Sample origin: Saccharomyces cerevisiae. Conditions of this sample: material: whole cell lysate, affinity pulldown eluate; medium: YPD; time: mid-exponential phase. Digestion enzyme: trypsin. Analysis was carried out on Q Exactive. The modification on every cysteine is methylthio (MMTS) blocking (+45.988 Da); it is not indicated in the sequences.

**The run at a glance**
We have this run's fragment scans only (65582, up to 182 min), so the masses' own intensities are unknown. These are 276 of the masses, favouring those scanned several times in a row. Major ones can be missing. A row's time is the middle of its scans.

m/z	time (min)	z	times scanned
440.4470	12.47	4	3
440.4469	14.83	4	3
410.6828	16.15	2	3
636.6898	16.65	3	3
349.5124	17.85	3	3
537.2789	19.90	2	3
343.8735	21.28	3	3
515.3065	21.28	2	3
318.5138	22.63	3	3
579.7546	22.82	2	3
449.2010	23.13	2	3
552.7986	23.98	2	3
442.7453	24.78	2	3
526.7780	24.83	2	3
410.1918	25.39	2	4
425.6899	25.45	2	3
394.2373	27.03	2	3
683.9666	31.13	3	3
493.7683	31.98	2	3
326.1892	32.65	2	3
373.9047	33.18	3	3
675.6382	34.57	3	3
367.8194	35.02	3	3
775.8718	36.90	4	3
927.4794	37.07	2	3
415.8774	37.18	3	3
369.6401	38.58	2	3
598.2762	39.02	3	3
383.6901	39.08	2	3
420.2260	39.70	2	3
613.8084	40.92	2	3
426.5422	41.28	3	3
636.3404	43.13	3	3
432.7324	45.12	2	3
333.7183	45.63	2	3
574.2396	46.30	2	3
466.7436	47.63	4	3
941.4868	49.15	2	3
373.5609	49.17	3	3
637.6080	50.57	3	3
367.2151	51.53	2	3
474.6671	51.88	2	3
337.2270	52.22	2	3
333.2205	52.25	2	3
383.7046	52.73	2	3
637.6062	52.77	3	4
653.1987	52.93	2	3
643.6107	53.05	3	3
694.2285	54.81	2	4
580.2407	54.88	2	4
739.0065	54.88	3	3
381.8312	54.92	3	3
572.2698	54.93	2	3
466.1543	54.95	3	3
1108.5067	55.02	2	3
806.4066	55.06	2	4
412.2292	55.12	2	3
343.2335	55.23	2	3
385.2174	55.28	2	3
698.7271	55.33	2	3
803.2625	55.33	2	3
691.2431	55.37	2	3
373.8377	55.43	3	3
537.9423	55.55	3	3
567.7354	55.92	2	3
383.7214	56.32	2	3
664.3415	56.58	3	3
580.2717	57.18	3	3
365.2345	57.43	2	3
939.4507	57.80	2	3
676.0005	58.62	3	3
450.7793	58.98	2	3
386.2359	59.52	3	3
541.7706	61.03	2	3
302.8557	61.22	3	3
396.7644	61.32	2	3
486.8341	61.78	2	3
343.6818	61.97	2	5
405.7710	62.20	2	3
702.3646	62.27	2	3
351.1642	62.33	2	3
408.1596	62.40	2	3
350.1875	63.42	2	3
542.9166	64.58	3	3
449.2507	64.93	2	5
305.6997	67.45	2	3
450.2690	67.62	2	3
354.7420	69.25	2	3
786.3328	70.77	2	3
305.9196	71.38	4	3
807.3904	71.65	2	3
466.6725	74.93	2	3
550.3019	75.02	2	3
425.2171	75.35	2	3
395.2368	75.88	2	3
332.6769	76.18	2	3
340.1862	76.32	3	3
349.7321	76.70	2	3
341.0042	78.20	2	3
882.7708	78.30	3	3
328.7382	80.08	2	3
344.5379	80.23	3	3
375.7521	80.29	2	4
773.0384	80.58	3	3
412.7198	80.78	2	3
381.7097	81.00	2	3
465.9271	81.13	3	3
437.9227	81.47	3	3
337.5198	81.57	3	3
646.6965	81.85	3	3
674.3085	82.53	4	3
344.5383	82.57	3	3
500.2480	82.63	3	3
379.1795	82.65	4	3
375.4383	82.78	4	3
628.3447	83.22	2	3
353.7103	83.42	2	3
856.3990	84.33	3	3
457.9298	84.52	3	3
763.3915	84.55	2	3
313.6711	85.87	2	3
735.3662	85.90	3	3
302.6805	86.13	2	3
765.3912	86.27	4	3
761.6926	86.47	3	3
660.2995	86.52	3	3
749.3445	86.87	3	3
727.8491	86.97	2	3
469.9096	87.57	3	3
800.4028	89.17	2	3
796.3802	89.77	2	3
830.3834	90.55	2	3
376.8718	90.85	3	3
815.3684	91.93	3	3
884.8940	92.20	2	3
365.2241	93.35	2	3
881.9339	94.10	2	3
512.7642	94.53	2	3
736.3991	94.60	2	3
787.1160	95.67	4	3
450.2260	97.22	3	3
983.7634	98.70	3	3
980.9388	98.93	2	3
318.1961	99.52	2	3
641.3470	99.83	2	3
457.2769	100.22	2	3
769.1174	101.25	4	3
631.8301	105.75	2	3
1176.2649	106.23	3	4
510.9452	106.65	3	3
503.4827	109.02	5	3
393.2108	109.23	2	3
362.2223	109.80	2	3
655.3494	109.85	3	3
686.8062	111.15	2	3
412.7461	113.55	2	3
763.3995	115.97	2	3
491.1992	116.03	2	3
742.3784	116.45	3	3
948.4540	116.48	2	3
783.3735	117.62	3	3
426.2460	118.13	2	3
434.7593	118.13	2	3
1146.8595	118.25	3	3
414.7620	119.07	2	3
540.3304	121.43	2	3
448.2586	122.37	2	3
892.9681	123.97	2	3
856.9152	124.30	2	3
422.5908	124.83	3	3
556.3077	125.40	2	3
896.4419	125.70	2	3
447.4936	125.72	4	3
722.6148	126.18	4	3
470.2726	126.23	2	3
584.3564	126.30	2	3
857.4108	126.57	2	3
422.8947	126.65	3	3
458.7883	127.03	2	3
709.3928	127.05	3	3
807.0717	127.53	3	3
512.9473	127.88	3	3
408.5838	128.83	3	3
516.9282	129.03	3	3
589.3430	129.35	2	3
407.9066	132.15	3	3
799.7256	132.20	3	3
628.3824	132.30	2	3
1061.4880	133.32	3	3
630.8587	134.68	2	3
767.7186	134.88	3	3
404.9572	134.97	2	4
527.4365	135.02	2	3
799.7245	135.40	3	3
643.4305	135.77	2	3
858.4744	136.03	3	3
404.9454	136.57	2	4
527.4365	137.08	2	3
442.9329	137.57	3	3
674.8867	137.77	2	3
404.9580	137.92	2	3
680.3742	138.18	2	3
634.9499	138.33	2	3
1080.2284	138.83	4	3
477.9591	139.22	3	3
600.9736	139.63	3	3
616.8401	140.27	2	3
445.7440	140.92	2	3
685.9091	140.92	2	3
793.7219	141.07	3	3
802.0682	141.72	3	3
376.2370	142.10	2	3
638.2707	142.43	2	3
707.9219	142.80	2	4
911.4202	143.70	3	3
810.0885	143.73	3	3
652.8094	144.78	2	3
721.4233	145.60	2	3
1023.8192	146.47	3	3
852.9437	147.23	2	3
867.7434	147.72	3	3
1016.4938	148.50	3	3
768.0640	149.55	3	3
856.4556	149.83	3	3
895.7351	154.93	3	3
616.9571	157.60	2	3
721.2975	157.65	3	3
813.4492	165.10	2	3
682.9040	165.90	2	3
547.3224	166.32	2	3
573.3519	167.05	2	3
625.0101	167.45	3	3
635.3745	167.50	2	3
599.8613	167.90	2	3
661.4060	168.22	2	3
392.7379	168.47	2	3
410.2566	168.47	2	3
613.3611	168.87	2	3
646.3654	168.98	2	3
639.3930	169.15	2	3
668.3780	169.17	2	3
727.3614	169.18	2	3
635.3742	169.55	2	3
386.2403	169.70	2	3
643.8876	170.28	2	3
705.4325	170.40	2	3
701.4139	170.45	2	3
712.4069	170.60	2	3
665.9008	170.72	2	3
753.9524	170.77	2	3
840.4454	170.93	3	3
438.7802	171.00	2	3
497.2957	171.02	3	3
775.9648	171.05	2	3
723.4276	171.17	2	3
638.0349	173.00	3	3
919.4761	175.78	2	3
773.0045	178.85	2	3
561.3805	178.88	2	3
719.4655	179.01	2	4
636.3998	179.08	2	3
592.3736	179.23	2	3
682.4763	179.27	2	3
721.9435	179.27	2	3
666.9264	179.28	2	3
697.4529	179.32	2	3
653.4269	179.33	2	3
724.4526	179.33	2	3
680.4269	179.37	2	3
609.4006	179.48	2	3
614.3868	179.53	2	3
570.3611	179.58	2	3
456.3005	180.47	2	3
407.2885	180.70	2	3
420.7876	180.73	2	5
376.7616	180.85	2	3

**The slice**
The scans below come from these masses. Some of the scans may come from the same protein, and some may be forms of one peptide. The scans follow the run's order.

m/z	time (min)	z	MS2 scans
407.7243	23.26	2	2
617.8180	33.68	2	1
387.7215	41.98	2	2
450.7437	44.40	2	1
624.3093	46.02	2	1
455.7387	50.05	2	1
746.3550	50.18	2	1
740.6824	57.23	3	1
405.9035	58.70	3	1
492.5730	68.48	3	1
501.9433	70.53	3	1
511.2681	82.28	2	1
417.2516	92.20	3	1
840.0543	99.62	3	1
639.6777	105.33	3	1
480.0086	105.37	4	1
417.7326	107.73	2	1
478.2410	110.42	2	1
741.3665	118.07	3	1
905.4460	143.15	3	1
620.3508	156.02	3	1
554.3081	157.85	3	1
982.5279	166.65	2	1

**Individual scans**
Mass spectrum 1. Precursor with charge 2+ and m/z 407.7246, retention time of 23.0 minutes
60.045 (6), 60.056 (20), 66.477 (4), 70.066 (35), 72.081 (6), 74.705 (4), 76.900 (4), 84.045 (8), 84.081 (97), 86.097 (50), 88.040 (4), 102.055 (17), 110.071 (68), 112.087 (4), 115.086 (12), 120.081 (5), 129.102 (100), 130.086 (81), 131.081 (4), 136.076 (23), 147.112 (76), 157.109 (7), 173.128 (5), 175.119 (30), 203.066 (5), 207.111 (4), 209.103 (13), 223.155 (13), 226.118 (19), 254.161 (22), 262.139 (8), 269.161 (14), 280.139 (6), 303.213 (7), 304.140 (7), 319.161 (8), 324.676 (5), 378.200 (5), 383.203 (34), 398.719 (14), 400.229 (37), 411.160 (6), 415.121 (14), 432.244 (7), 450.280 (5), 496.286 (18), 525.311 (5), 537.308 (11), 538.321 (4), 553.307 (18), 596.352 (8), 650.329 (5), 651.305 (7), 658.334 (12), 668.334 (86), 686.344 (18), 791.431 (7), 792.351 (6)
Peptide: RPELGDK, very high, 99%
From: DNA-directed RNA polymerase III subunit RPC2 (RET1, P22276)
Matched peaks:
60.045 6 ?
60.056 20 ?
66.477 4 ?
70.066 35 imm P
72.081 6 ?
74.705 4 ?
76.900 4 ?
84.045 8 imm E-H2O
84.081 97 imm K-NH3
86.097 50 imm L/I
88.040 4 imm D
102.055 17 imm E
110.071 68 ?
112.087 4 imm R-NH3
115.086 12 ?
120.081 5 ?
129.102 100 y1-H2O
130.086 81 y1-NH3
131.081 4 ?
136.076 23 ?
147.112 76 y1
157.109 7 ?
173.128 5 ?
175.119 30 ?
203.066 5 ?
207.111 4 ?
209.103 13 ?
223.155 13 ?
226.118 19 ?
254.161 22 b2
262.139 8 y2
269.161 14 ?
280.139 6 ?
303.213 7 ?
304.140 7 ?
319.161 8 y3
324.676 5 ?
378.200 5 ?
383.203 34 b3
398.719 14 precursor-H2O++
400.229 37 ?
411.160 6 ?
415.121 14 ?
432.244 7 y4
450.280 5 ?
496.286 18 b4
525.311 5 a5
537.308 11 ?
538.321 4 ?
553.307 18 b5
596.352 8 ?
650.329 5 b6-H2O
651.305 7 b6-NH3
658.334 12 y6
668.334 86 b6
686.344 18 ?
791.431 7 ?
792.351 6 ?

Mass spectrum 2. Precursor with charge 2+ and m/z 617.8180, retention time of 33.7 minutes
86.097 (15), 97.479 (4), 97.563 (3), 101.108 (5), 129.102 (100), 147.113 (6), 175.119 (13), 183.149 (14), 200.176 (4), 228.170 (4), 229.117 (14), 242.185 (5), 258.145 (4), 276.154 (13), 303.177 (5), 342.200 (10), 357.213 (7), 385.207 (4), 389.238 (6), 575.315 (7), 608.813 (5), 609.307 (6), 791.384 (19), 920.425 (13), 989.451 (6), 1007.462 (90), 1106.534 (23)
Peptide: KVSESEAISER, very high, 99%
From: GTPase-activating protein BEM2/IPL2 (BEM2, P39960)
Matched peaks:
86.097 15 imm L/I
97.479 4 ?
97.563 3 ?
101.108 5 a1
129.102 100 ?
147.113 6 ?
175.119 13 y1
183.149 14 ?
200.176 4 a2
228.170 4 b2
229.117 14 ?
242.185 5 ?
258.145 4 ?
276.154 13 ?
303.177 5 ?
342.200 10 ?
357.213 7 ?
385.207 4 ?
389.238 6 ?
575.315 7 y5
608.813 5 precursor-H2O++
609.307 6 precursor-NH3++
791.384 19 y7
920.425 13 y8
989.451 6 y9-H2O
1007.462 90 y9
1106.534 23 y10

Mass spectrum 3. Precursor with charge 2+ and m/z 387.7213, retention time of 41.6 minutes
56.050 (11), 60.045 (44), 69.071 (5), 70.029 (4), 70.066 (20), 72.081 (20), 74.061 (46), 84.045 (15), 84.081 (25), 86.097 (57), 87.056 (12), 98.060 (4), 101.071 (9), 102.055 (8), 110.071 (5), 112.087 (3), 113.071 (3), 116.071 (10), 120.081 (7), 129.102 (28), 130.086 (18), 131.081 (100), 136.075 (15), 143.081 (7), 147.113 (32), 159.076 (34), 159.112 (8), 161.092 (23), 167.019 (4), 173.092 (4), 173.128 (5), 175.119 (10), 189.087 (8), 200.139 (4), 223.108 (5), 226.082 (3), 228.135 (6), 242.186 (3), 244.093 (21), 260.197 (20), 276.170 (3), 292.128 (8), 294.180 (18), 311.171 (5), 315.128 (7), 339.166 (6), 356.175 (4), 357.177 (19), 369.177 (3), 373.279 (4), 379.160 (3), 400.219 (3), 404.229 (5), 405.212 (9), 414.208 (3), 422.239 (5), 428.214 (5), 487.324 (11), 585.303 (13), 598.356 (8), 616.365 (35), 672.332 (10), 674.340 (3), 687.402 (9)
Peptide: SAENIIK, very high, 99%
From: DNA-directed RNA polymerase III subunit RPC2 (RET1, P22276)
Matched peaks:
56.050 11 ?
60.045 44 a1
69.071 5 ?
70.029 4 ?
70.066 20 ?
72.081 20 ?
74.061 46 ?
84.045 15 imm E-H2O
84.081 25 imm K-NH3
86.097 57 imm L/I
87.056 12 imm N
98.060 4 ?
101.071 9 ?
102.055 8 imm E
110.071 5 ?
112.087 3 ?
113.071 3 ?
116.071 10 ?
120.081 7 ?
129.102 28 y1-H2O
130.086 18 y1-NH3
131.081 100 a2
136.075 15 ?
143.081 7 ?
147.113 32 y1
159.076 34 b2
159.112 8 ?
161.092 23 ?
167.019 4 ?
173.092 4 ?
173.128 5 ?
175.119 10 ?
189.087 8 ?
200.139 4 internal NI-CO
223.108 5 ?
226.082 3 internal EN-H2O
228.135 6 internal NI
242.186 3 y2-H2O
244.093 21 internal EN
260.197 20 y2
276.170 3 ?
292.128 8 ?
294.180 18 ?
311.171 5 ?
315.128 7 internal AEN
339.166 6 internal ENI-H2O
356.175 4 ?
357.177 19 internal ENI
369.177 3 ?
373.279 4 y3
379.160 3 ?
400.219 3 ?
404.229 5 ?
405.212 9 ?
414.208 3 ?
422.239 5 ?
428.214 5 internal AENI
487.324 11 y4
585.303 13 ?
598.356 8 y5-H2O
616.365 35 y5
672.332 10 ?
674.340 3 ?
687.402 9 y6

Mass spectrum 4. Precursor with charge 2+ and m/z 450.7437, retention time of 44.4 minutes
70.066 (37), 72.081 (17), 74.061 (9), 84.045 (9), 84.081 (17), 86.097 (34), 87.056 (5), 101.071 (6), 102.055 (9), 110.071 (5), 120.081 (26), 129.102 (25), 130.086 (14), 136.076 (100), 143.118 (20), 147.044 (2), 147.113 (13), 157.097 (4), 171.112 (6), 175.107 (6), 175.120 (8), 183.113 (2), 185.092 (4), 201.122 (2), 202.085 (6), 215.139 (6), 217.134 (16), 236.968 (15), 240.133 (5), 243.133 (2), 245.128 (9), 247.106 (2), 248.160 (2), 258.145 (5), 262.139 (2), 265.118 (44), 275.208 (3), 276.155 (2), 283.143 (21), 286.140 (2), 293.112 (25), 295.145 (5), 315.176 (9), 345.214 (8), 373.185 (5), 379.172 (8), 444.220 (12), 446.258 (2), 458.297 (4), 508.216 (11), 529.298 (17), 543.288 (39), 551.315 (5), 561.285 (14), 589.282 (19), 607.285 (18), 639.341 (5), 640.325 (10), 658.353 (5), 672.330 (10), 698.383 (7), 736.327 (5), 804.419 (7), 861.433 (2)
Peptide: TTFFEKK, high, 90%
From: Ribonucleoside-diphosphate reductase small chain 2 (RNR4, P49723)
Matched peaks:
70.066 37 ?
72.081 17 ?
74.061 9 a1
84.045 9 imm E-H2O
84.081 17 imm K-NH3
86.097 34 ?
87.056 5 ?
101.071 6 ?
102.055 9 imm E
110.071 5 ?
120.081 26 imm F
129.102 25 y1-H2O
130.086 14 y1-NH3
136.076 100 ?
143.118 20 ?
147.044 2 ?
147.113 13 y1
157.097 4 ?
171.112 6 ?
175.107 6 a2
175.120 8 ?
183.113 2 ?
185.092 4 b2-H2O
201.122 2 ?
202.085 6 ?
215.139 6 ?
217.134 16 ?
236.968 15 ?
240.133 5 ?
243.133 2 ?
245.128 9 ?
247.106 2 ?
248.160 2 ?
258.145 5 ?
262.139 2 ?
265.118 44 ?
275.208 3 y2
276.155 2 ?
283.143 21 ?
286.140 2 ?
293.112 25 ?
295.145 5 ?
315.176 9 ?
345.214 8 ?
373.185 5 ?
379.172 8 ?
444.220 12 ?
446.258 2 ?
458.297 4 ?
508.216 11 ?
529.298 17 ?
543.288 39 ?
551.315 5 y4
561.285 14 ?
589.282 19 ?
607.285 18 ?
639.341 5 ?
640.325 10 ?
658.353 5 ?
672.330 10 ?
698.383 7 y5
736.327 5 ?
804.419 7 ?
861.433 2 ?

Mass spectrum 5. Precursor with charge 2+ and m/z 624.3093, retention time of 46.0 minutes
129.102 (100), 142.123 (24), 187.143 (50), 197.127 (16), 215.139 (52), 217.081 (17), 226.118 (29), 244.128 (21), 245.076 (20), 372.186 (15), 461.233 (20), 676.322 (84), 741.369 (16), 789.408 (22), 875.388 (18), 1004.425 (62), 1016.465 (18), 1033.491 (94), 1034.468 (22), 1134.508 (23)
Peptide: LTDEINTAQDK, very high, 99%
From: DNA-directed RNA polymerase III subunit RPC2 (RET1, P22276)
Matched peaks:
129.102 100 y1-H2O
142.123 24 ?
187.143 50 a2
197.127 16 b2-H2O
215.139 52 b2
217.081 17 internal TD
226.118 29 ?
244.128 21 y2-H2O
245.076 20 internal DE
372.186 15 y3-H2O
461.233 20 y4
676.322 84 y6
741.369 16 ?
789.408 22 y7
875.388 18 ?
1004.425 62 ?
1016.465 18 ?
1033.491 94 ?
1034.468 22 ?
1134.508 23 ?

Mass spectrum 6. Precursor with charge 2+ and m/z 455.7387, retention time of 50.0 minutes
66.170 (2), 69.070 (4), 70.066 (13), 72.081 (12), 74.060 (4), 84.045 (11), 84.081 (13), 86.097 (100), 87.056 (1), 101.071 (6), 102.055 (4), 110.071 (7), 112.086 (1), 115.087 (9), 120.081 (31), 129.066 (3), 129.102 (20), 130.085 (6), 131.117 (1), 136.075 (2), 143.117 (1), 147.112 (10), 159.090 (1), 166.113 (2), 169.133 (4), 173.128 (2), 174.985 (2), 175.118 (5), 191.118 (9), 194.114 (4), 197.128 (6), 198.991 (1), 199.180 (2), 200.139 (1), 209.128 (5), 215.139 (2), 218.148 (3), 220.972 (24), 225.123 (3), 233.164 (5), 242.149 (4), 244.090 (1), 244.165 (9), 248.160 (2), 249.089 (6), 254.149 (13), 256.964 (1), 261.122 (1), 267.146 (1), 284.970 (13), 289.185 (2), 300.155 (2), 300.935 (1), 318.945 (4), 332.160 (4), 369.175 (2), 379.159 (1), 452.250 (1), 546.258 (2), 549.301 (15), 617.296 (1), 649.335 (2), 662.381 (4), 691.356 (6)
Peptide: M[Oxidation]TIPYAAK, very high, 99%
From: DNA-directed RNA polymerase III subunit RPC2 (RET1, P22276)
Matched peaks:
66.170 2 ?
69.070 4 ?
70.066 13 imm P
72.081 12 ?
74.060 4 imm T
84.045 11 ?
84.081 13 imm K-NH3
86.097 100 imm L/I
87.056 1 ?
101.071 6 ?
102.055 4 ?
110.071 7 ?
112.086 1 ?
115.087 9 ?
120.081 31 ?
129.066 3 ?
129.102 20 y1-H2O
130.085 6 y1-NH3
131.117 1 ?
136.075 2 imm Y
143.117 1 ?
147.112 10 y1
159.090 1 ?
166.113 2 ?
169.133 4 ?
173.128 2 ?
174.985 2 ?
175.118 5 ?
191.118 9 ?
194.114 4 ?
197.128 6 ?
198.991 1 ?
199.180 2 ?
200.139 1 y2-H2O
209.128 5 ?
215.139 2 ?
218.148 3 y2
220.972 24 ?
225.123 3 ?
233.164 5 ?
242.149 4 ?
244.090 1 ?
244.165 9 ?
248.160 2 ?
249.089 6 b2
254.149 13 ?
256.964 1 ?
261.122 1 ?
267.146 1 ?
284.970 13 ?
289.185 2 y3
300.155 2 ?
300.935 1 ?
318.945 4 ?
332.160 4 internal PYA
369.175 2 ?
379.159 1 ?
452.250 1 y4
546.258 2 ?
549.301 15 y5
617.296 1 ?
649.335 2 ?
662.381 4 y6
691.356 6 ?

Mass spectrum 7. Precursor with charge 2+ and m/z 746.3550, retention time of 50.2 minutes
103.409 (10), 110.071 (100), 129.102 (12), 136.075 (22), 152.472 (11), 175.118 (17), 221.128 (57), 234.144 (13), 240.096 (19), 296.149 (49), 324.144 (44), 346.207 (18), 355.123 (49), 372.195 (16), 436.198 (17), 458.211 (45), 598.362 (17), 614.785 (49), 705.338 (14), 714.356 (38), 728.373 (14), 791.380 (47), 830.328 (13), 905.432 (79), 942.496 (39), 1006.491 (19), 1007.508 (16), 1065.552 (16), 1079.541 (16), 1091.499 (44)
Peptide: YANHTQDIIGGM[Oxidation]R, high, 90%
From: DNA-directed RNA polymerase III subunit RPC2 (RET1, P22276)
Matched peaks:
103.409 10 ?
110.071 100 imm H
129.102 12 ?
136.075 22 imm Y
152.472 11 ?
175.118 17 y1
221.128 57 ?
234.144 13 ?
240.096 19 ?
296.149 49 ?
324.144 44 ?
346.207 18 ?
355.123 49 ?
372.195 16 ?
436.198 17 y4
458.211 45 ?
598.362 17 ?
614.785 49 ?
705.338 14 ?
714.356 38 precursor-CH4SO++
728.373 14 ?
791.380 47 ?
830.328 13 b7
905.432 79 ?
942.496 39 y9-CH4SO
1006.491 19 y9
1007.508 16 ?
1065.552 16 ?
1079.541 16 ?
1091.499 44 ?

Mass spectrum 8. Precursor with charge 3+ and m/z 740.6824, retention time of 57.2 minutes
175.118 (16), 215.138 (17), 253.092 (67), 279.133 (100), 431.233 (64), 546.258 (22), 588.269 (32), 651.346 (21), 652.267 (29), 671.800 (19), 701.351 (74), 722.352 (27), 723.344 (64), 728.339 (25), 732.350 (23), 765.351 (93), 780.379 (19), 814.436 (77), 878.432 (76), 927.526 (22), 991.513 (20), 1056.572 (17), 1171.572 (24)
Peptide: HDM[Oxidation]KEAEKDEILLM[Oxidation]ENSR, high, 90%
From: Ribonucleoside-diphosphate reductase small chain 2 (RNR4, P49723)
Matched peaks:
175.118 16 y1
215.138 17 ?
253.092 67 b2
279.133 100 ?
431.233 64 ?
546.258 22 ?
588.269 32 y5-CH4SO
651.346 21 ?
652.267 29 y5
671.800 19 b11++
701.351 74 y6-CH4SO
722.352 27 ?
723.344 64 ?
728.339 25 b12++
732.350 23 ?
765.351 93 y6
780.379 19 ?
814.436 77 y7-CH4SO
878.432 76 y7
927.526 22 y8-CH4SO
991.513 20 y8
1056.572 17 ?
1171.572 24 ?

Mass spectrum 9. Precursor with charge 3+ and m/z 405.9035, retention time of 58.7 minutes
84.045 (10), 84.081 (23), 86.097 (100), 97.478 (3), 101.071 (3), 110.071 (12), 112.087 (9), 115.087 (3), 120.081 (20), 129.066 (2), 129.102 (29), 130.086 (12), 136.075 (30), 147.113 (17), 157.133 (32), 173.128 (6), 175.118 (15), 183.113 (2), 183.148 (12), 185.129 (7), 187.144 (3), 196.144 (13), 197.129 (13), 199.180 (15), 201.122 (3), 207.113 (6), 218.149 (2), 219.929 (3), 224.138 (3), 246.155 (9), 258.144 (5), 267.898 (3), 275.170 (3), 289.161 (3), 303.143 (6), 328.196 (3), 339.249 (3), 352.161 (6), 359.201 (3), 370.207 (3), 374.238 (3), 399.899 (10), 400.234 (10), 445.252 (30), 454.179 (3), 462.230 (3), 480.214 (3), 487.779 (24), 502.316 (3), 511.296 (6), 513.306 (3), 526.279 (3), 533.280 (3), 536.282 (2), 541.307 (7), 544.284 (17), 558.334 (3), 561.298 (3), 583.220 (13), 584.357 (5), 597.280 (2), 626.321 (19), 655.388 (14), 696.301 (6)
Peptide: QLYRPIGVNR, very high, 99%
From: GTPase-activating protein BEM2/IPL2 (BEM2, P39960)
Matched peaks:
84.045 10 imm Q-NH3
84.081 23 ?
86.097 100 imm L/I
97.478 3 ?
101.071 3 a1
110.071 12 ?
112.087 9 imm R-NH3
115.087 3 ?
120.081 20 ?
129.066 2 ?
129.102 29 ?
130.086 12 ?
136.075 30 imm Y
147.113 17 ?
157.133 32 ?
173.128 6 ?
175.118 15 y1
183.113 2 ?
183.148 12 ?
185.129 7 ?
187.144 3 ?
196.144 13 ?
197.129 13 ?
199.180 15 ?
201.122 3 ?
207.113 6 ?
218.149 2 ?
219.929 3 ?
224.138 3 b2-H2O
246.155 9 ?
258.144 5 ?
267.898 3 ?
275.170 3 ?
289.161 3 y2
303.143 6 ?
328.196 3 y6++
339.249 3 ?
352.161 6 ?
359.201 3 ?
370.207 3 ?
374.238 3 ?
399.899 10 precursor-H2O+++
400.234 10 precursor-H2O+++ M+1
445.252 30 y4
454.179 3 ?
462.230 3 ?
480.214 3 ?
487.779 24 y8++
502.316 3 ?
511.296 6 ?
513.306 3 ?
526.279 3 ?
533.280 3 ?
536.282 2 ?
541.307 7 y5-NH3
544.284 17 b4-NH3
558.334 3 y5
561.298 3 ?
583.220 13 ?
584.357 5 ?
597.280 2 ?
626.321 19 ?
655.388 14 y6
696.301 6 ?

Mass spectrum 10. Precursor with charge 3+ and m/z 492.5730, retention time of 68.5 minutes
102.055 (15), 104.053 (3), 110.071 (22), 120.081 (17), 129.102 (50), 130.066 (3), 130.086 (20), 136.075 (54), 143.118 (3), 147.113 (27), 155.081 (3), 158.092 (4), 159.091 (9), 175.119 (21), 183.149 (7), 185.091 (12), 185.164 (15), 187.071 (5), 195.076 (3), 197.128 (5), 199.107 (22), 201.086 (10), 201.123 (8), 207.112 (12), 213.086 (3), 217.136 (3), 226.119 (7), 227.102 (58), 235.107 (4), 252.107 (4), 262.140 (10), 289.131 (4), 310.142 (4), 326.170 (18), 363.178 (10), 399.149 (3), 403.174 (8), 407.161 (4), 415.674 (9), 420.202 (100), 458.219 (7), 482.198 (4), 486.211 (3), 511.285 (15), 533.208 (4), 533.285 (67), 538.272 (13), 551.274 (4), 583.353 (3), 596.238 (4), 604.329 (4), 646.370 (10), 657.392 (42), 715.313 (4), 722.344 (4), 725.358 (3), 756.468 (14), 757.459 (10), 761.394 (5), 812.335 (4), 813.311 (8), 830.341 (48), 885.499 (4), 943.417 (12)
Compared with scan 7, this peptide measures about 16.00 Da lighter. Recurring here: scan 7's b7 and y1. Moved by the same mass: scan 7's y4 to 420.202.
Peptide: YANHTQDIIGGMR, very high, 99%
From: DNA-directed RNA polymerase III subunit RPC2 (RET1, P22276)
Matched peaks:
102.055 15 ?
104.053 3 imm M
110.071 22 imm H
120.081 17 ?
129.102 50 ?
130.066 3 ?
130.086 20 ?
136.075 54 imm Y
143.118 3 ?
147.113 27 ?
155.081 3 ?
158.092 4 y1-NH3
159.091 9 ?
175.119 21 y1
183.149 7 ?
185.091 12 ?
185.164 15 ?
187.071 5 ?
195.076 3 ?
197.128 5 ?
199.107 22 ?
201.086 10 ?
201.123 8 ?
207.112 12 a2
213.086 3 ?
217.136 3 ?
226.119 7 ?
227.102 58 ?
235.107 4 b2
252.107 4 internal NH
262.140 10 ?
289.131 4 y2-NH3
310.142 4 ?
326.170 18 ?
363.178 10 y3
399.149 3 ?
403.174 8 y4-NH3
407.161 4 b7-NH3++
415.674 9 b7++
420.202 100 y4
458.219 7 ?
482.198 4 internal HTQD
486.211 3 b4
511.285 15 ?
533.208 4 ?
533.285 67 y5
538.272 13 ?
551.274 4 ?
583.353 3 ?
596.238 4 ?
604.329 4 ?
646.370 10 y6
657.392 42 ?
715.313 4 b6
722.344 4 ?
725.358 3 ?
756.468 14 ?
757.459 10 ?
761.394 5 y7
812.335 4 b7-H2O
813.311 8 b7-NH3
830.341 48 b7
885.499 4 ?
943.417 12 b8

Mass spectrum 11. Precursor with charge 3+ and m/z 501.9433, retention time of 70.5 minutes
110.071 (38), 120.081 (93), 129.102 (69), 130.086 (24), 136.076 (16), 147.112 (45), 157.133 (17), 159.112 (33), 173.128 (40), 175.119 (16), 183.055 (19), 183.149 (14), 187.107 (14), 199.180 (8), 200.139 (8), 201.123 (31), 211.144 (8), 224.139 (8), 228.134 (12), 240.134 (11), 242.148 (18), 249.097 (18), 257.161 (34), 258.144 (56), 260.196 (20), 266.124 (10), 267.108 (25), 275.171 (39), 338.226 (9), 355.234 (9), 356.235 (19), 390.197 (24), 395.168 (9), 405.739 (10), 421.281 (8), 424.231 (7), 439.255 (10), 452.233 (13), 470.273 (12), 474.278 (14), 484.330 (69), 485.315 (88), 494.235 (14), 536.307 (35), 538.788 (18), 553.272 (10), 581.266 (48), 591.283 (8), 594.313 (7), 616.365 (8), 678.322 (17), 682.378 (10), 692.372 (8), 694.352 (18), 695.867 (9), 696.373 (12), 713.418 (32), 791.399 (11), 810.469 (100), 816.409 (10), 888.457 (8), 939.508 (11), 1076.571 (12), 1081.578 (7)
Peptide: LSVQHEPPIIDQK, very high, 99%
From: GTPase-activating protein BEM2/IPL2 (BEM2, P39960)
Matched peaks:
110.071 38 imm H
120.081 93 ?
129.102 69 y1-H2O
130.086 24 y1-NH3
136.076 16 ?
147.112 45 y1
157.133 17 ?
159.112 33 ?
173.128 40 a2
175.119 16 ?
183.055 19 ?
183.149 14 ?
187.107 14 ?
199.180 8 ?
200.139 8 ?
201.123 31 b2
211.144 8 ?
224.139 8 ?
228.134 12 ?
240.134 11 ?
242.148 18 ?
249.097 18 ?
257.161 34 y2-H2O
258.144 56 y2-NH3
260.196 20 ?
266.124 10 ?
267.108 25 ?
275.171 39 y2
338.226 9 ?
355.234 9 ?
356.235 19 ?
390.197 24 y3
395.168 9 internal QHE
405.739 10 y7++
421.281 8 internal PPII
424.231 7 ?
439.255 10 internal PIID
452.233 13 ?
470.273 12 ?
474.278 14 ?
484.330 69 ?
485.315 88 ?
494.235 14 internal VQHE
536.307 35 internal PPIID
538.788 18 y9++
553.272 10 ?
581.266 48 ?
591.283 8 ?
594.313 7 ?
616.365 8 y5
678.322 17 ?
682.378 10 ?
692.372 8 ?
694.352 18 b6
695.867 9 y12++
696.373 12 y12++ M+1
713.418 32 y6
791.399 11 b7
810.469 100 y7
816.409 10 ?
888.457 8 b8
939.508 11 y8
1076.571 12 y9
1081.578 7 ?

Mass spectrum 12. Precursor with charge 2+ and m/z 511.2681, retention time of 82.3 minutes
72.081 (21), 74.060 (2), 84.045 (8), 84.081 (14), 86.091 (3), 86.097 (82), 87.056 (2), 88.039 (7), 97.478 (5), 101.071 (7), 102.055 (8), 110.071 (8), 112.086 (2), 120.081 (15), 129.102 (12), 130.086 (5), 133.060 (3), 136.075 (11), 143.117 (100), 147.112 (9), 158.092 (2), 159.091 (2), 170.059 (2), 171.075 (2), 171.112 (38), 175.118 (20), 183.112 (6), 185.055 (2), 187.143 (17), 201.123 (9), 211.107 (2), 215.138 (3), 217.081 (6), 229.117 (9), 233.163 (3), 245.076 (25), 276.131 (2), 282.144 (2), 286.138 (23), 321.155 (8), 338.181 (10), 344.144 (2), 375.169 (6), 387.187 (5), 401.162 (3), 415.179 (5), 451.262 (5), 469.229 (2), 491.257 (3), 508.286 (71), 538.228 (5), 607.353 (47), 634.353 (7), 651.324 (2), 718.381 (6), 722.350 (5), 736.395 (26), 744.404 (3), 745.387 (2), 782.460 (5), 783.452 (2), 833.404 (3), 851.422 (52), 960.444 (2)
Peptide: GLDEVGLYR, very high, 99%
From: GTPase-activating protein BEM2/IPL2 (BEM2, P39960)
Matched peaks:
72.081 21 imm V
74.060 2 ?
84.045 8 imm E-H2O
84.081 14 ?
86.091 3 ?
86.097 82 imm L/I
87.056 2 ?
88.039 7 imm D
97.478 5 ?
101.071 7 ?
102.055 8 imm E
110.071 8 ?
112.086 2 imm R-NH3
120.081 15 ?
129.102 12 ?
130.086 5 ?
133.060 3 ?
136.075 11 imm Y
143.117 100 a2
147.112 9 ?
158.092 2 y1-NH3
159.091 2 ?
170.059 2 ?
171.075 2 ?
171.112 38 b2
175.118 20 y1
183.112 6 ?
185.055 2 ?
187.143 17 ?
201.123 9 internal LD-CO
211.107 2 ?
215.138 3 ?
217.081 6 internal DE-CO
229.117 9 internal LD
233.163 3 ?
245.076 25 internal DE
276.131 2 ?
282.144 2 ?
286.138 23 b3
321.155 8 y2-NH3
338.181 10 y2
344.144 2 internal DEV
375.169 6 ?
387.187 5 a4
401.162 3 internal DEVG
415.179 5 b4
451.262 5 y3
469.229 2 ?
491.257 3 y4-NH3
508.286 71 y4
538.228 5 ?
607.353 47 y5
634.353 7 ?
651.324 2 ?
718.381 6 y6-H2O
722.350 5 ?
736.395 26 y6
744.404 3 ?
745.387 2 ?
782.460 5 ?
783.452 2 ?
833.404 3 y7-H2O
851.422 52 y7
960.444 2 ?

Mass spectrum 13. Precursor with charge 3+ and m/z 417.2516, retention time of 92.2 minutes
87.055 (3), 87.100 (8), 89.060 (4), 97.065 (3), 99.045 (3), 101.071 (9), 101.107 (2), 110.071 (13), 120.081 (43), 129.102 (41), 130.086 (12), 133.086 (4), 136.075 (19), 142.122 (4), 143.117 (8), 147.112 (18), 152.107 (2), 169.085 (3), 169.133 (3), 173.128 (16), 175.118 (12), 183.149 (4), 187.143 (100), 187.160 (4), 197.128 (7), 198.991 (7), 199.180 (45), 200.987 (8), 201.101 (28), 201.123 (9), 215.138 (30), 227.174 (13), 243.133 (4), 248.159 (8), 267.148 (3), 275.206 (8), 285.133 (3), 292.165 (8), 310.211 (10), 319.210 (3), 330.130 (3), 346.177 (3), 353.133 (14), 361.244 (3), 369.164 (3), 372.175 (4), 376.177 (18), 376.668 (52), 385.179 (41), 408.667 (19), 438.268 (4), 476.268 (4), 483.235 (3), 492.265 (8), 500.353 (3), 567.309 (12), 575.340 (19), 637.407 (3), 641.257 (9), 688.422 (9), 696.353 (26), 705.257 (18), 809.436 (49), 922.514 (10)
Peptide: ILTIIEEYKK, very high, 99%
From: SCF E3 ubiquitin ligase complex F-box protein GRR1 (GRR1, P24814)
Matched peaks:
87.055 3 ?
87.100 8 ?
89.060 4 ?
97.065 3 ?
99.045 3 ?
101.071 9 ?
101.107 2 imm K
110.071 13 ?
120.081 43 ?
129.102 41 y1-H2O
130.086 12 y1-NH3
133.086 4 ?
136.075 19 imm Y
142.122 4 ?
143.117 8 ?
147.112 18 y1
152.107 2 ?
169.085 3 ?
169.133 3 ?
173.128 16 ?
175.118 12 ?
183.149 4 ?
187.143 100 ?
187.160 4 ?
197.128 7 ?
198.991 7 ?
199.180 45 a2
200.987 8 ?
201.101 28 ?
201.123 9 ?
215.138 30 ?
227.174 13 b2
243.133 4 ?
248.159 8 ?
267.148 3 ?
275.206 8 y2
285.133 3 ?
292.165 8 ?
310.211 10 b3-H2O
319.210 3 ?
330.130 3 ?
346.177 3 ?
353.133 14 ?
361.244 3 ?
369.164 3 ?
372.175 4 internal IEE
376.177 18 ?
376.668 52 ?
385.179 41 ?
408.667 19 ?
438.268 4 y3
476.268 4 ?
483.235 3 ?
492.265 8 ?
500.353 3 ?
567.309 12 y4
575.340 19 ?
637.407 3 ?
641.257 9 ?
688.422 9 ?
696.353 26 y5
705.257 18 ?
809.436 49 y6
922.514 10 y7

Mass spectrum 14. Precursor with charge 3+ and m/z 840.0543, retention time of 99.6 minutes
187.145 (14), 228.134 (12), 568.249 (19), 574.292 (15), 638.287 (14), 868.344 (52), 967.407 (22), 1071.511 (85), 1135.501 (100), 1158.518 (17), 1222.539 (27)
Peptide: LTNNSTQFYNISPAVDDSM[Oxidation]TQR, low, 60%
From: GTPase-activating protein BEM2/IPL2 (BEM2, P39960), if the peptide is right
Matched peaks:
187.145 14 a2
228.134 12 internal NI
568.249 19 y10++
574.292 15 y5-CH4SO
638.287 14 y5
868.344 52 y7
967.407 22 y8
1071.511 85 ?
1135.501 100 y10
1158.518 17 ?
1222.539 27 y11

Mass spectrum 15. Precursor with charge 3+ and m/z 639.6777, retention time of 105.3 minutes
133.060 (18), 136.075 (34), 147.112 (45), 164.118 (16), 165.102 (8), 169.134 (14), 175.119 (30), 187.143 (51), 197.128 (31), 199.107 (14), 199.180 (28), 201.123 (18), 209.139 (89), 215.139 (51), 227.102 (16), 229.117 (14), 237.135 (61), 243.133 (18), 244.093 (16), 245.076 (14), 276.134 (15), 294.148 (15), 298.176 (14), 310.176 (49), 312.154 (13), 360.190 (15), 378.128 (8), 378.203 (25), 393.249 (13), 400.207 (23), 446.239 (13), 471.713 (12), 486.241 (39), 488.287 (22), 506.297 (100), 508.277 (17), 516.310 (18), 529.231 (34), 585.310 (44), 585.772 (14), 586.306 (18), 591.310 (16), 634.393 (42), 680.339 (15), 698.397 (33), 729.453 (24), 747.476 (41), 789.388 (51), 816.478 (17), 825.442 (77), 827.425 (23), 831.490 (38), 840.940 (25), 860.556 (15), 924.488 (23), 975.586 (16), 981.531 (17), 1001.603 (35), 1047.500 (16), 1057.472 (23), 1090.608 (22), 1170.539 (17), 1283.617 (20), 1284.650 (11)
Peptide: HVKDEAFDDLLKPVYK, very high, 99%
From: DNA-directed RNA polymerase III subunit RPC2 (RET1, P22276)
Matched peaks:
133.060 18 ?
136.075 34 imm Y
147.112 45 y1
164.118 16 ?
165.102 8 ?
169.134 14 ?
175.119 30 ?
187.143 51 ?
197.128 31 ?
199.107 14 ?
199.180 28 ?
201.123 18 ?
209.139 89 a2
215.139 51 ?
227.102 16 ?
229.117 14 ?
237.135 61 b2
243.133 18 ?
244.093 16 ?
245.076 14 ?
276.134 15 ?
294.148 15 ?
298.176 14 ?
310.176 49 y2
312.154 13 ?
360.190 15 internal PVY
378.128 8 internal FDD
378.203 25 ?
393.249 13 ?
400.207 23 ?
446.239 13 ?
471.713 12 b8++
486.241 39 ?
488.287 22 y4-H2O
506.297 100 y4
508.277 17 ?
516.310 18 ?
529.231 34 b9++
585.310 44 ?
585.772 14 b10++
586.306 18 ?
591.310 16 ?
634.393 42 y5
680.339 15 b6
698.397 33 ?
729.453 24 ?
747.476 41 y6
789.388 51 ?
816.478 17 ?
825.442 77 ?
827.425 23 ?
831.490 38 ?
840.940 25 y14++
860.556 15 y7
924.488 23 ?
975.586 16 y8
981.531 17 ?
1001.603 35 ?
1047.500 16 ?
1057.472 23 b9
1090.608 22 y9
1170.539 17 b10
1283.617 20 b11
1284.650 11 ?

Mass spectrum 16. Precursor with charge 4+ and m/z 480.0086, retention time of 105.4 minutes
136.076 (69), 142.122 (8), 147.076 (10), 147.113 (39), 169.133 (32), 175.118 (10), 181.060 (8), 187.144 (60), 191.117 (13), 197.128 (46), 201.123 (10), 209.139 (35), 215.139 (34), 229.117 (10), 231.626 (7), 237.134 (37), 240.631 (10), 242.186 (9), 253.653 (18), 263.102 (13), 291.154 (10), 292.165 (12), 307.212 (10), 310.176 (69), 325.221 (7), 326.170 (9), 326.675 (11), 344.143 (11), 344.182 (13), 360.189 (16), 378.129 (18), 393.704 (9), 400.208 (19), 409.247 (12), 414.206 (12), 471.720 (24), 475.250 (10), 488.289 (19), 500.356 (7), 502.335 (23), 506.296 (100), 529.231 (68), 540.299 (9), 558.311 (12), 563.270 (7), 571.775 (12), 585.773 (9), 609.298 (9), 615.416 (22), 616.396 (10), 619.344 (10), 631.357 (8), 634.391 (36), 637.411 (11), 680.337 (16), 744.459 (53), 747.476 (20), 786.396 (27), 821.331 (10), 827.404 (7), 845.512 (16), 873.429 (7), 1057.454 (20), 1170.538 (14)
Same neutral mass as scan 15, in a different charge state and at about the same time. Shared peaks include that scan's b9++, b10, b10++, y1, y2, y4, y5 and y6.
Peptide: HVKDEAFDDLLKPVYK, very high, 99%
From: DNA-directed RNA polymerase III subunit RPC2 (RET1, P22276)
Matched peaks:
136.076 69 imm Y
142.122 8 ?
147.076 10 y2-NH3++
147.113 39 y1
169.133 32 internal PV-CO
175.118 10 ?
181.060 8 ?
187.144 60 ?
191.117 13 ?
197.128 46 internal PV
201.123 10 internal DL-CO
209.139 35 a2
215.139 34 ?
229.117 10 internal DL
231.626 7 b4-H2O++
237.134 37 b2
240.631 10 b4++
242.186 9 internal LK
253.653 18 y4++
263.102 13 internal FD
291.154 10 ?
292.165 12 y2-H2O
307.212 10 ?
310.176 69 y2
325.221 7 internal KPV
326.170 9 ?
326.675 11 ?
344.143 11 internal DDL
344.182 13 ?
360.189 16 internal PVY
378.129 18 internal FDD
393.704 9 ?
400.208 19 ?
409.247 12 y3
414.206 12 b7++
471.720 24 b8++
475.250 10 ?
488.289 19 y4-H2O
500.356 7 ?
502.335 23 ?
506.296 100 y4
529.231 68 b9++
540.299 9 ?
558.311 12 ?
563.270 7 ?
571.775 12 ?
585.773 9 b10++
609.298 9 b5
615.416 22 ?
616.396 10 ?
619.344 10 y10++
631.357 8 ?
634.391 36 y5
637.411 11 ?
680.337 16 b6
744.459 53 ?
747.476 20 y6
786.396 27 ?
821.331 10 ?
827.404 7 b7
845.512 16 ?
873.429 7 ?
1057.454 20 b9
1170.538 14 b10

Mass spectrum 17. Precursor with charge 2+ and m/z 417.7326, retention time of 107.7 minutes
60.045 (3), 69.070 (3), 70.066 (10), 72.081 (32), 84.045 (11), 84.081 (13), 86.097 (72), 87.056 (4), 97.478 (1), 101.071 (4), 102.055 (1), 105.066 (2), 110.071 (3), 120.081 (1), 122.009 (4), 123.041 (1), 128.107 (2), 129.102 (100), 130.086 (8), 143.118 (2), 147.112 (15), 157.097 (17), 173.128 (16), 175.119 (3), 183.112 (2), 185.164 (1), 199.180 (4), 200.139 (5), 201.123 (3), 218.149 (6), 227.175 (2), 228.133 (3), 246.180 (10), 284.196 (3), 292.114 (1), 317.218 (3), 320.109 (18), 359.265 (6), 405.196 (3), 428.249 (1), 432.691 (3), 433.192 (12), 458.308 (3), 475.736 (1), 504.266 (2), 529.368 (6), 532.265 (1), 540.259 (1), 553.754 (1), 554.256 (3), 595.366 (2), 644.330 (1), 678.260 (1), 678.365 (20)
Peptide: GVCGIIVK, very high, 99%
From: DNA-directed RNA polymerase III subunit RPC2 (RET1, P22276)
Matched peaks:
60.045 3 ?
69.070 3 ?
70.066 10 ?
72.081 32 imm V
84.045 11 ?
84.081 13 imm K-NH3
86.097 72 imm L/I
87.056 4 ?
97.478 1 ?
101.071 4 ?
102.055 1 ?
105.066 2 ?
110.071 3 ?
120.081 1 ?
122.009 4 ?
123.041 1 ?
128.107 2 ?
129.102 100 a2
130.086 8 y1-NH3
143.118 2 ?
147.112 15 y1
157.097 17 b2
173.128 16 ?
175.119 3 ?
183.112 2 ?
185.164 1 ?
199.180 4 internal II-CO
200.139 5 ?
201.123 3 ?
218.149 6 ?
227.175 2 internal II
228.133 3 ?
246.180 10 y2
284.196 3 internal GII
292.114 1 ?
317.218 3 ?
320.109 18 internal CGI
359.265 6 y3
405.196 3 ?
428.249 1 ?
432.691 3 ?
433.192 12 internal CGII
458.308 3 ?
475.736 1 ?
504.266 2 ?
529.368 6 y5
532.265 1 ?
540.259 1 ?
553.754 1 ?
554.256 3 ?
595.366 2 ?
644.330 1 ?
678.260 1 ?
678.365 20 y6

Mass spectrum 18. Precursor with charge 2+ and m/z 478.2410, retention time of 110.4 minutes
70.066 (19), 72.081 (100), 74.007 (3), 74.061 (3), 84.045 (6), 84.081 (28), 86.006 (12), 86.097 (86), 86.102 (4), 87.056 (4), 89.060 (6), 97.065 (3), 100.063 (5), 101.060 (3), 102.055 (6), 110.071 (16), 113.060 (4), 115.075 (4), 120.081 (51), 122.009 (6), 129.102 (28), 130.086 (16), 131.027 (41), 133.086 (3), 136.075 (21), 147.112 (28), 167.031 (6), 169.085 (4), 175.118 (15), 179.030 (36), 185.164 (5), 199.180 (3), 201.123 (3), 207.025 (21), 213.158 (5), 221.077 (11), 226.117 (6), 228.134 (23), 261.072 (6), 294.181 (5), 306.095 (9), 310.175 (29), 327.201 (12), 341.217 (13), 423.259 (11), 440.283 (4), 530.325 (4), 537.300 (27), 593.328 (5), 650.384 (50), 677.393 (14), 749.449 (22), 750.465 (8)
Peptide: GCVLNLYK, very high, 99%
From: GTPase-activating protein BEM2/IPL2 (BEM2, P39960)
Matched peaks:
70.066 19 ?
72.081 100 imm V
74.007 3 ?
74.061 3 ?
84.045 6 ?
84.081 28 imm K-NH3
86.006 12 ?
86.097 86 imm L/I
86.102 4 ?
87.056 4 imm N
89.060 6 ?
97.065 3 ?
100.063 5 ?
101.060 3 ?
102.055 6 ?
110.071 16 ?
113.060 4 ?
115.075 4 ?
120.081 51 ?
122.009 6 ?
129.102 28 y1-H2O
130.086 16 y1-NH3
131.027 41 ?
133.086 3 ?
136.075 21 imm Y
147.112 28 y1
167.031 6 ?
169.085 4 ?
175.118 15 ?
179.030 36 a2
185.164 5 internal VL-CO
199.180 3 ?
201.123 3 ?
207.025 21 b2
213.158 5 internal VL
221.077 11 ?
226.117 6 ?
228.134 23 internal LN
261.072 6 ?
294.181 5 ?
306.095 9 b3
310.175 29 y2
327.201 12 internal VLN
341.217 13 internal LNL
423.259 11 y3
440.283 4 internal VLNL
530.325 4 ?
537.300 27 y4
593.328 5 ?
650.384 50 y5
677.393 14 ?
749.449 22 y6
750.465 8 ?

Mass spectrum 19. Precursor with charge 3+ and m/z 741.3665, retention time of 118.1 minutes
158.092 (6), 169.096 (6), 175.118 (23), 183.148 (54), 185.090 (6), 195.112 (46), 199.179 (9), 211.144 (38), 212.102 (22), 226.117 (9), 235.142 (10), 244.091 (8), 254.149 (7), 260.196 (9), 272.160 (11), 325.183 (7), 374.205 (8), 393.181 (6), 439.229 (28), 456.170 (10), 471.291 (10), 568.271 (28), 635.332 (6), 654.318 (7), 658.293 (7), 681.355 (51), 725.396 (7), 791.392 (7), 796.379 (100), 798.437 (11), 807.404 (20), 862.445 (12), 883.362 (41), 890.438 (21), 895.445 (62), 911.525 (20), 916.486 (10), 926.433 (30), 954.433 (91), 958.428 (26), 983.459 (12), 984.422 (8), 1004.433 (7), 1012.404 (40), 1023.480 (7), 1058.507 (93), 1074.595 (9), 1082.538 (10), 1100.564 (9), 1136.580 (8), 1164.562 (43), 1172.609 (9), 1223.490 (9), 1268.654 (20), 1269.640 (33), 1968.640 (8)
Peptide: LRDM[Oxidation]TYSAPIYVDIEYTR, high, 90%
From: DNA-directed RNA polymerase III subunit RPC2 (RET1, P22276)
Matched peaks:
158.092 6 y1-NH3
169.096 6 internal AP
175.118 23 y1
183.148 54 internal PI-CO
185.090 6 ?
195.112 46 ?
199.179 9 ?
211.144 38 internal PI
212.102 22 ?
226.117 9 ?
235.142 10 ?
244.091 8 ?
254.149 7 ?
260.196 9 ?
272.160 11 ?
325.183 7 ?
374.205 8 internal PIY
393.181 6 ?
439.229 28 y3
456.170 10 ?
471.291 10 ?
568.271 28 y4
635.332 6 ?
654.318 7 ?
658.293 7 ?
681.355 51 y5
725.396 7 ?
791.392 7 ?
796.379 100 ?
798.437 11 ?
807.404 20 ?
862.445 12 ?
883.362 41 ?
890.438 21 b8-CH4SO
895.445 62 y7
911.525 20 ?
916.486 10 ?
926.433 30 a8
954.433 91 b8
958.428 26 ?
983.459 12 ?
984.422 8 ?
1004.433 7 ?
1012.404 40 ?
1023.480 7 ?
1058.507 93 y8
1074.595 9 ?
1082.538 10 ?
1100.564 9 b10-CH4SO
1136.580 8 a10
1164.562 43 b10
1172.609 9 ?
1223.490 9 ?
1268.654 20 y10
1269.640 33 ?
1968.640 8 ?

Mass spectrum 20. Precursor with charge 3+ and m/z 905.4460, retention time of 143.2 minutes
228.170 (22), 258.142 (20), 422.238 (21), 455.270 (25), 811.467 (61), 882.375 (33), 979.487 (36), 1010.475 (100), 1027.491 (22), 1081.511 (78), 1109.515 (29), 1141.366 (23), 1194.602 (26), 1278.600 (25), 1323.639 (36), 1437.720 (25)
Peptide: KVEASFWTAEEIELAKDTEDFQK, high, 90%
From: Ribonucleoside-diphosphate reductase small chain 2 (RNR4, P49723)
Matched peaks:
228.170 22 b2
258.142 20 b5++
422.238 21 y3
455.270 25 ?
811.467 61 ?
882.375 33 y7
979.487 36 ?
1010.475 100 y8
1027.491 22 ?
1081.511 78 y9
1109.515 29 ?
1141.366 23 ?
1194.602 26 y10
1278.600 25 b11
1323.639 36 y11
1437.720 25 ?

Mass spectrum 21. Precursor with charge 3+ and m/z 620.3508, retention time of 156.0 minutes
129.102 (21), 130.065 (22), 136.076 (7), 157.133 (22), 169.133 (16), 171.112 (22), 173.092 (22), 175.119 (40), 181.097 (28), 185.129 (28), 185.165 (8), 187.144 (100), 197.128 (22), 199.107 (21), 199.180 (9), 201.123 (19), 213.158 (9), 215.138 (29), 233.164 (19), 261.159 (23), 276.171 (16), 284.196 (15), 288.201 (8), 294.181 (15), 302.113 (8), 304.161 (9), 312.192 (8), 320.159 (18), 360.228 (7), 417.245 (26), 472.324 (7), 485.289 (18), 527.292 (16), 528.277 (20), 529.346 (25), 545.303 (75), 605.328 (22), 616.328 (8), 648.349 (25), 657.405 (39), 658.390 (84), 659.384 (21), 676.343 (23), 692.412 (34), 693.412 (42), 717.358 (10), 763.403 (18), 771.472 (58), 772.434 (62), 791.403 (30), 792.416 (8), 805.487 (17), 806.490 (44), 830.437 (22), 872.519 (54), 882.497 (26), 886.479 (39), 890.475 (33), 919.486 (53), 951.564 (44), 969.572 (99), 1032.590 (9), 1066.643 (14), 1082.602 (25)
Peptide: TIFKDWVPTIIQLER, very high, 99%
From: GTPase-activating protein BEM2/IPL2 (BEM2, P39960)
Matched peaks:
129.102 21 ?
130.065 22 ?
136.076 7 ?
157.133 22 ?
169.133 16 ?
171.112 22 internal PT-CO
173.092 22 ?
175.119 40 y1
181.097 28 internal PT-H2O
185.129 28 ?
185.165 8 ?
187.144 100 a2
197.128 22 b2-H2O
199.107 21 internal PT
199.180 9 ?
201.123 19 ?
213.158 9 ?
215.138 29 b2
233.164 19 internal IF-CO
261.159 23 internal IF
276.171 16 internal FK
284.196 15 ?
288.201 8 ?
294.181 15 internal PTI-H2O
302.113 8 internal DW
304.161 9 y2
312.192 8 internal PTI
320.159 18 ?
360.228 7 ?
417.245 26 y3
472.324 7 ?
485.289 18 y8++
527.292 16 y4-H2O
528.277 20 y4-NH3
529.346 25 ?
545.303 75 y4
605.328 22 b5
616.328 8 ?
648.349 25 ?
657.405 39 ?
658.390 84 y5
659.384 21 ?
676.343 23 ?
692.412 34 ?
693.412 42 ?
717.358 10 ?
763.403 18 ?
771.472 58 y6
772.434 62 ?
791.403 30 b6
792.416 8 ?
805.487 17 ?
806.490 44 ?
830.437 22 ?
872.519 54 y7
882.497 26 ?
886.479 39 ?
890.475 33 b7
919.486 53 ?
951.564 44 y8-H2O
969.572 99 y8
1032.590 9 ?
1066.643 14 ?
1082.602 25 ?

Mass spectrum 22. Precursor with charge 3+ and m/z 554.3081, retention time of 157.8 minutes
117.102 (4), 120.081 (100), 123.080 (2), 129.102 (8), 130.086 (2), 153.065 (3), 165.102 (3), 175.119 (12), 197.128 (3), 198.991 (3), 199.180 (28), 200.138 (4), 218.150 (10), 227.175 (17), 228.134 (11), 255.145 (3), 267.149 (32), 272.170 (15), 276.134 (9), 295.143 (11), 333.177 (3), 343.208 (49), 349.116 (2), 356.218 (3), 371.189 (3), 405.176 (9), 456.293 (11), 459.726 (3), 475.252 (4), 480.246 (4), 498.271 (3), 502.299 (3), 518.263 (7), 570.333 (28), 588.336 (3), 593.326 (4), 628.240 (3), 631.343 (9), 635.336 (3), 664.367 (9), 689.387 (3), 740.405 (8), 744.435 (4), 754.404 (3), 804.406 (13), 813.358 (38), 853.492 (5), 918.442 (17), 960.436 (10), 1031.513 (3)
Peptide: LLFQELLSM[Oxidation]NIAPR, very high, 99%
From: DNA-directed RNA polymerase III subunit RPC2 (RET1, P22276)
Matched peaks:
117.102 4 ?
120.081 100 imm F
123.080 2 ?
129.102 8 ?
130.086 2 ?
153.065 3 ?
165.102 3 ?
175.119 12 y1
197.128 3 ?
198.991 3 ?
199.180 28 a2
200.138 4 internal NI-CO
218.150 10 ?
227.175 17 b2
228.134 11 internal NI
255.145 3 y2-NH3
267.149 32 ?
272.170 15 y2
276.134 9 internal FQ
295.143 11 ?
333.177 3 ?
343.208 49 y3
349.116 2 internal SM[Oxidation]N
356.218 3 internal ELL
371.189 3 internal QEL
405.176 9 internal FQE
456.293 11 y4
459.726 3 ?
475.252 4 ?
480.246 4 ?
498.271 3 ?
502.299 3 b4
518.263 7 internal LFQE
570.333 28 y5
588.336 3 ?
593.326 4 ?
628.240 3 ?
631.343 9 b5
635.336 3 y11-H2O++
664.367 9 ?
689.387 3 ?
740.405 8 y7-CH4SO
744.435 4 b6
754.404 3 ?
804.406 13 y7
813.358 38 ?
853.492 5 y8-CH4SO
918.442 17 ?
960.436 10 ?
1031.513 3 ?

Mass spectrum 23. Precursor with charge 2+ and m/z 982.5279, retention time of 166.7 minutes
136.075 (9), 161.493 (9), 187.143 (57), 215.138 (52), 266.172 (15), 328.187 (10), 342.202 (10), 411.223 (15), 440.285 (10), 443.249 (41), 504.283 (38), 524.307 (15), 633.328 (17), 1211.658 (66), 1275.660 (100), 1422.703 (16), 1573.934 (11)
Peptide: TILDVFPGFLLDEPM[Oxidation]LK, high, 90%
From: GTPase-activating protein BEM2/IPL2 (BEM2, P39960)
Matched peaks:
136.075 9 ?
161.493 9 ?
187.143 57 a2
215.138 52 b2
266.172 15 ?
328.187 10 internal LDV
342.202 10 internal ILD
411.223 15 ?
440.285 10 y4-CH4SO
443.249 41 b4
504.283 38 y4
524.307 15 b5-H2O
633.328 17 y5
1211.658 66 y11-CH4SO
1275.660 100 y11
1422.703 16 ?
1573.934 11 ?

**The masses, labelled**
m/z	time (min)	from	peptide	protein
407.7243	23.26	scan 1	RPELGDK	RET1
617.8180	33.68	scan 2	KVSESEAISER	BEM2
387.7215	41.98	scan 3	SAENIIK	RET1
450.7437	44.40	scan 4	TTFFEKK	RNR4
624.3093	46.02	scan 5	LTDEINTAQDK	RET1
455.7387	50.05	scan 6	M[Oxidation]TIPYAAK	RET1
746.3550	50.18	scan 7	YANHTQDIIGGM[Oxidation]R	RET1
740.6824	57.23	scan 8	HDM[Oxidation]KEAEKDEILLM[Oxidation]ENSR	RNR4
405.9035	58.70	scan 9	QLYRPIGVNR	BEM2
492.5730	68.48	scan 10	YANHTQDIIGGMR	RET1
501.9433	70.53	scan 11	LSVQHEPPIIDQK	BEM2
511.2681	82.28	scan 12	GLDEVGLYR	BEM2
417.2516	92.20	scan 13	ILTIIEEYKK	GRR1
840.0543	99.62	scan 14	LTNNSTQFYNISPAVDDSM[Oxidation]TQR (uncertain)	BEM2, if the peptide is right
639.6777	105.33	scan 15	HVKDEAFDDLLKPVYK	RET1
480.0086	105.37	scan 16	HVKDEAFDDLLKPVYK	RET1
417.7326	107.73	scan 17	GVCGIIVK	RET1
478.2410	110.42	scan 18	GCVLNLYK	BEM2
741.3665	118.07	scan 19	LRDM[Oxidation]TYSAPIYVDIEYTR	RET1
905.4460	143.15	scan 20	KVEASFWTAEEIELAKDTEDFQK	RNR4
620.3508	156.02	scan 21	TIFKDWVPTIIQLER	BEM2
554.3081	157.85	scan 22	LLFQELLSM[Oxidation]NIAPR	RET1
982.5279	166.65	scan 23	TILDVFPGFLLDEPM[Oxidation]LK	BEM2

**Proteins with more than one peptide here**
- Scans 1, 3, 5, 6, 7, 10, 15, 16, 17, 19 and 22: 9 peptides of DNA-directed RNA polymerase III subunit RPC2 (RET1, P22276). These scans cover residues 15-30, 34-44, 120-137, 798-810, 905-911, 920-927 and 1112-1140 of its 1149 residues.
- Scans 2, 9, 11, 12, 18, 21 and 23: 7 peptides of GTPase-activating protein BEM2/IPL2 (BEM2, P39960). These scans cover residues 328-335, 512-528, 722-736, 852-864, 1321-1330, 1706-1716 and 1995-2003 of its 2167 residues. Scan 14 may belong here too.
- Scans 4, 8 and 20: 3 peptides of Ribonucleoside-diphosphate reductase small chain 2 (RNR4, P49723). These scans cover residues 16-33, 51-73 and 313-319 of its 345 residues.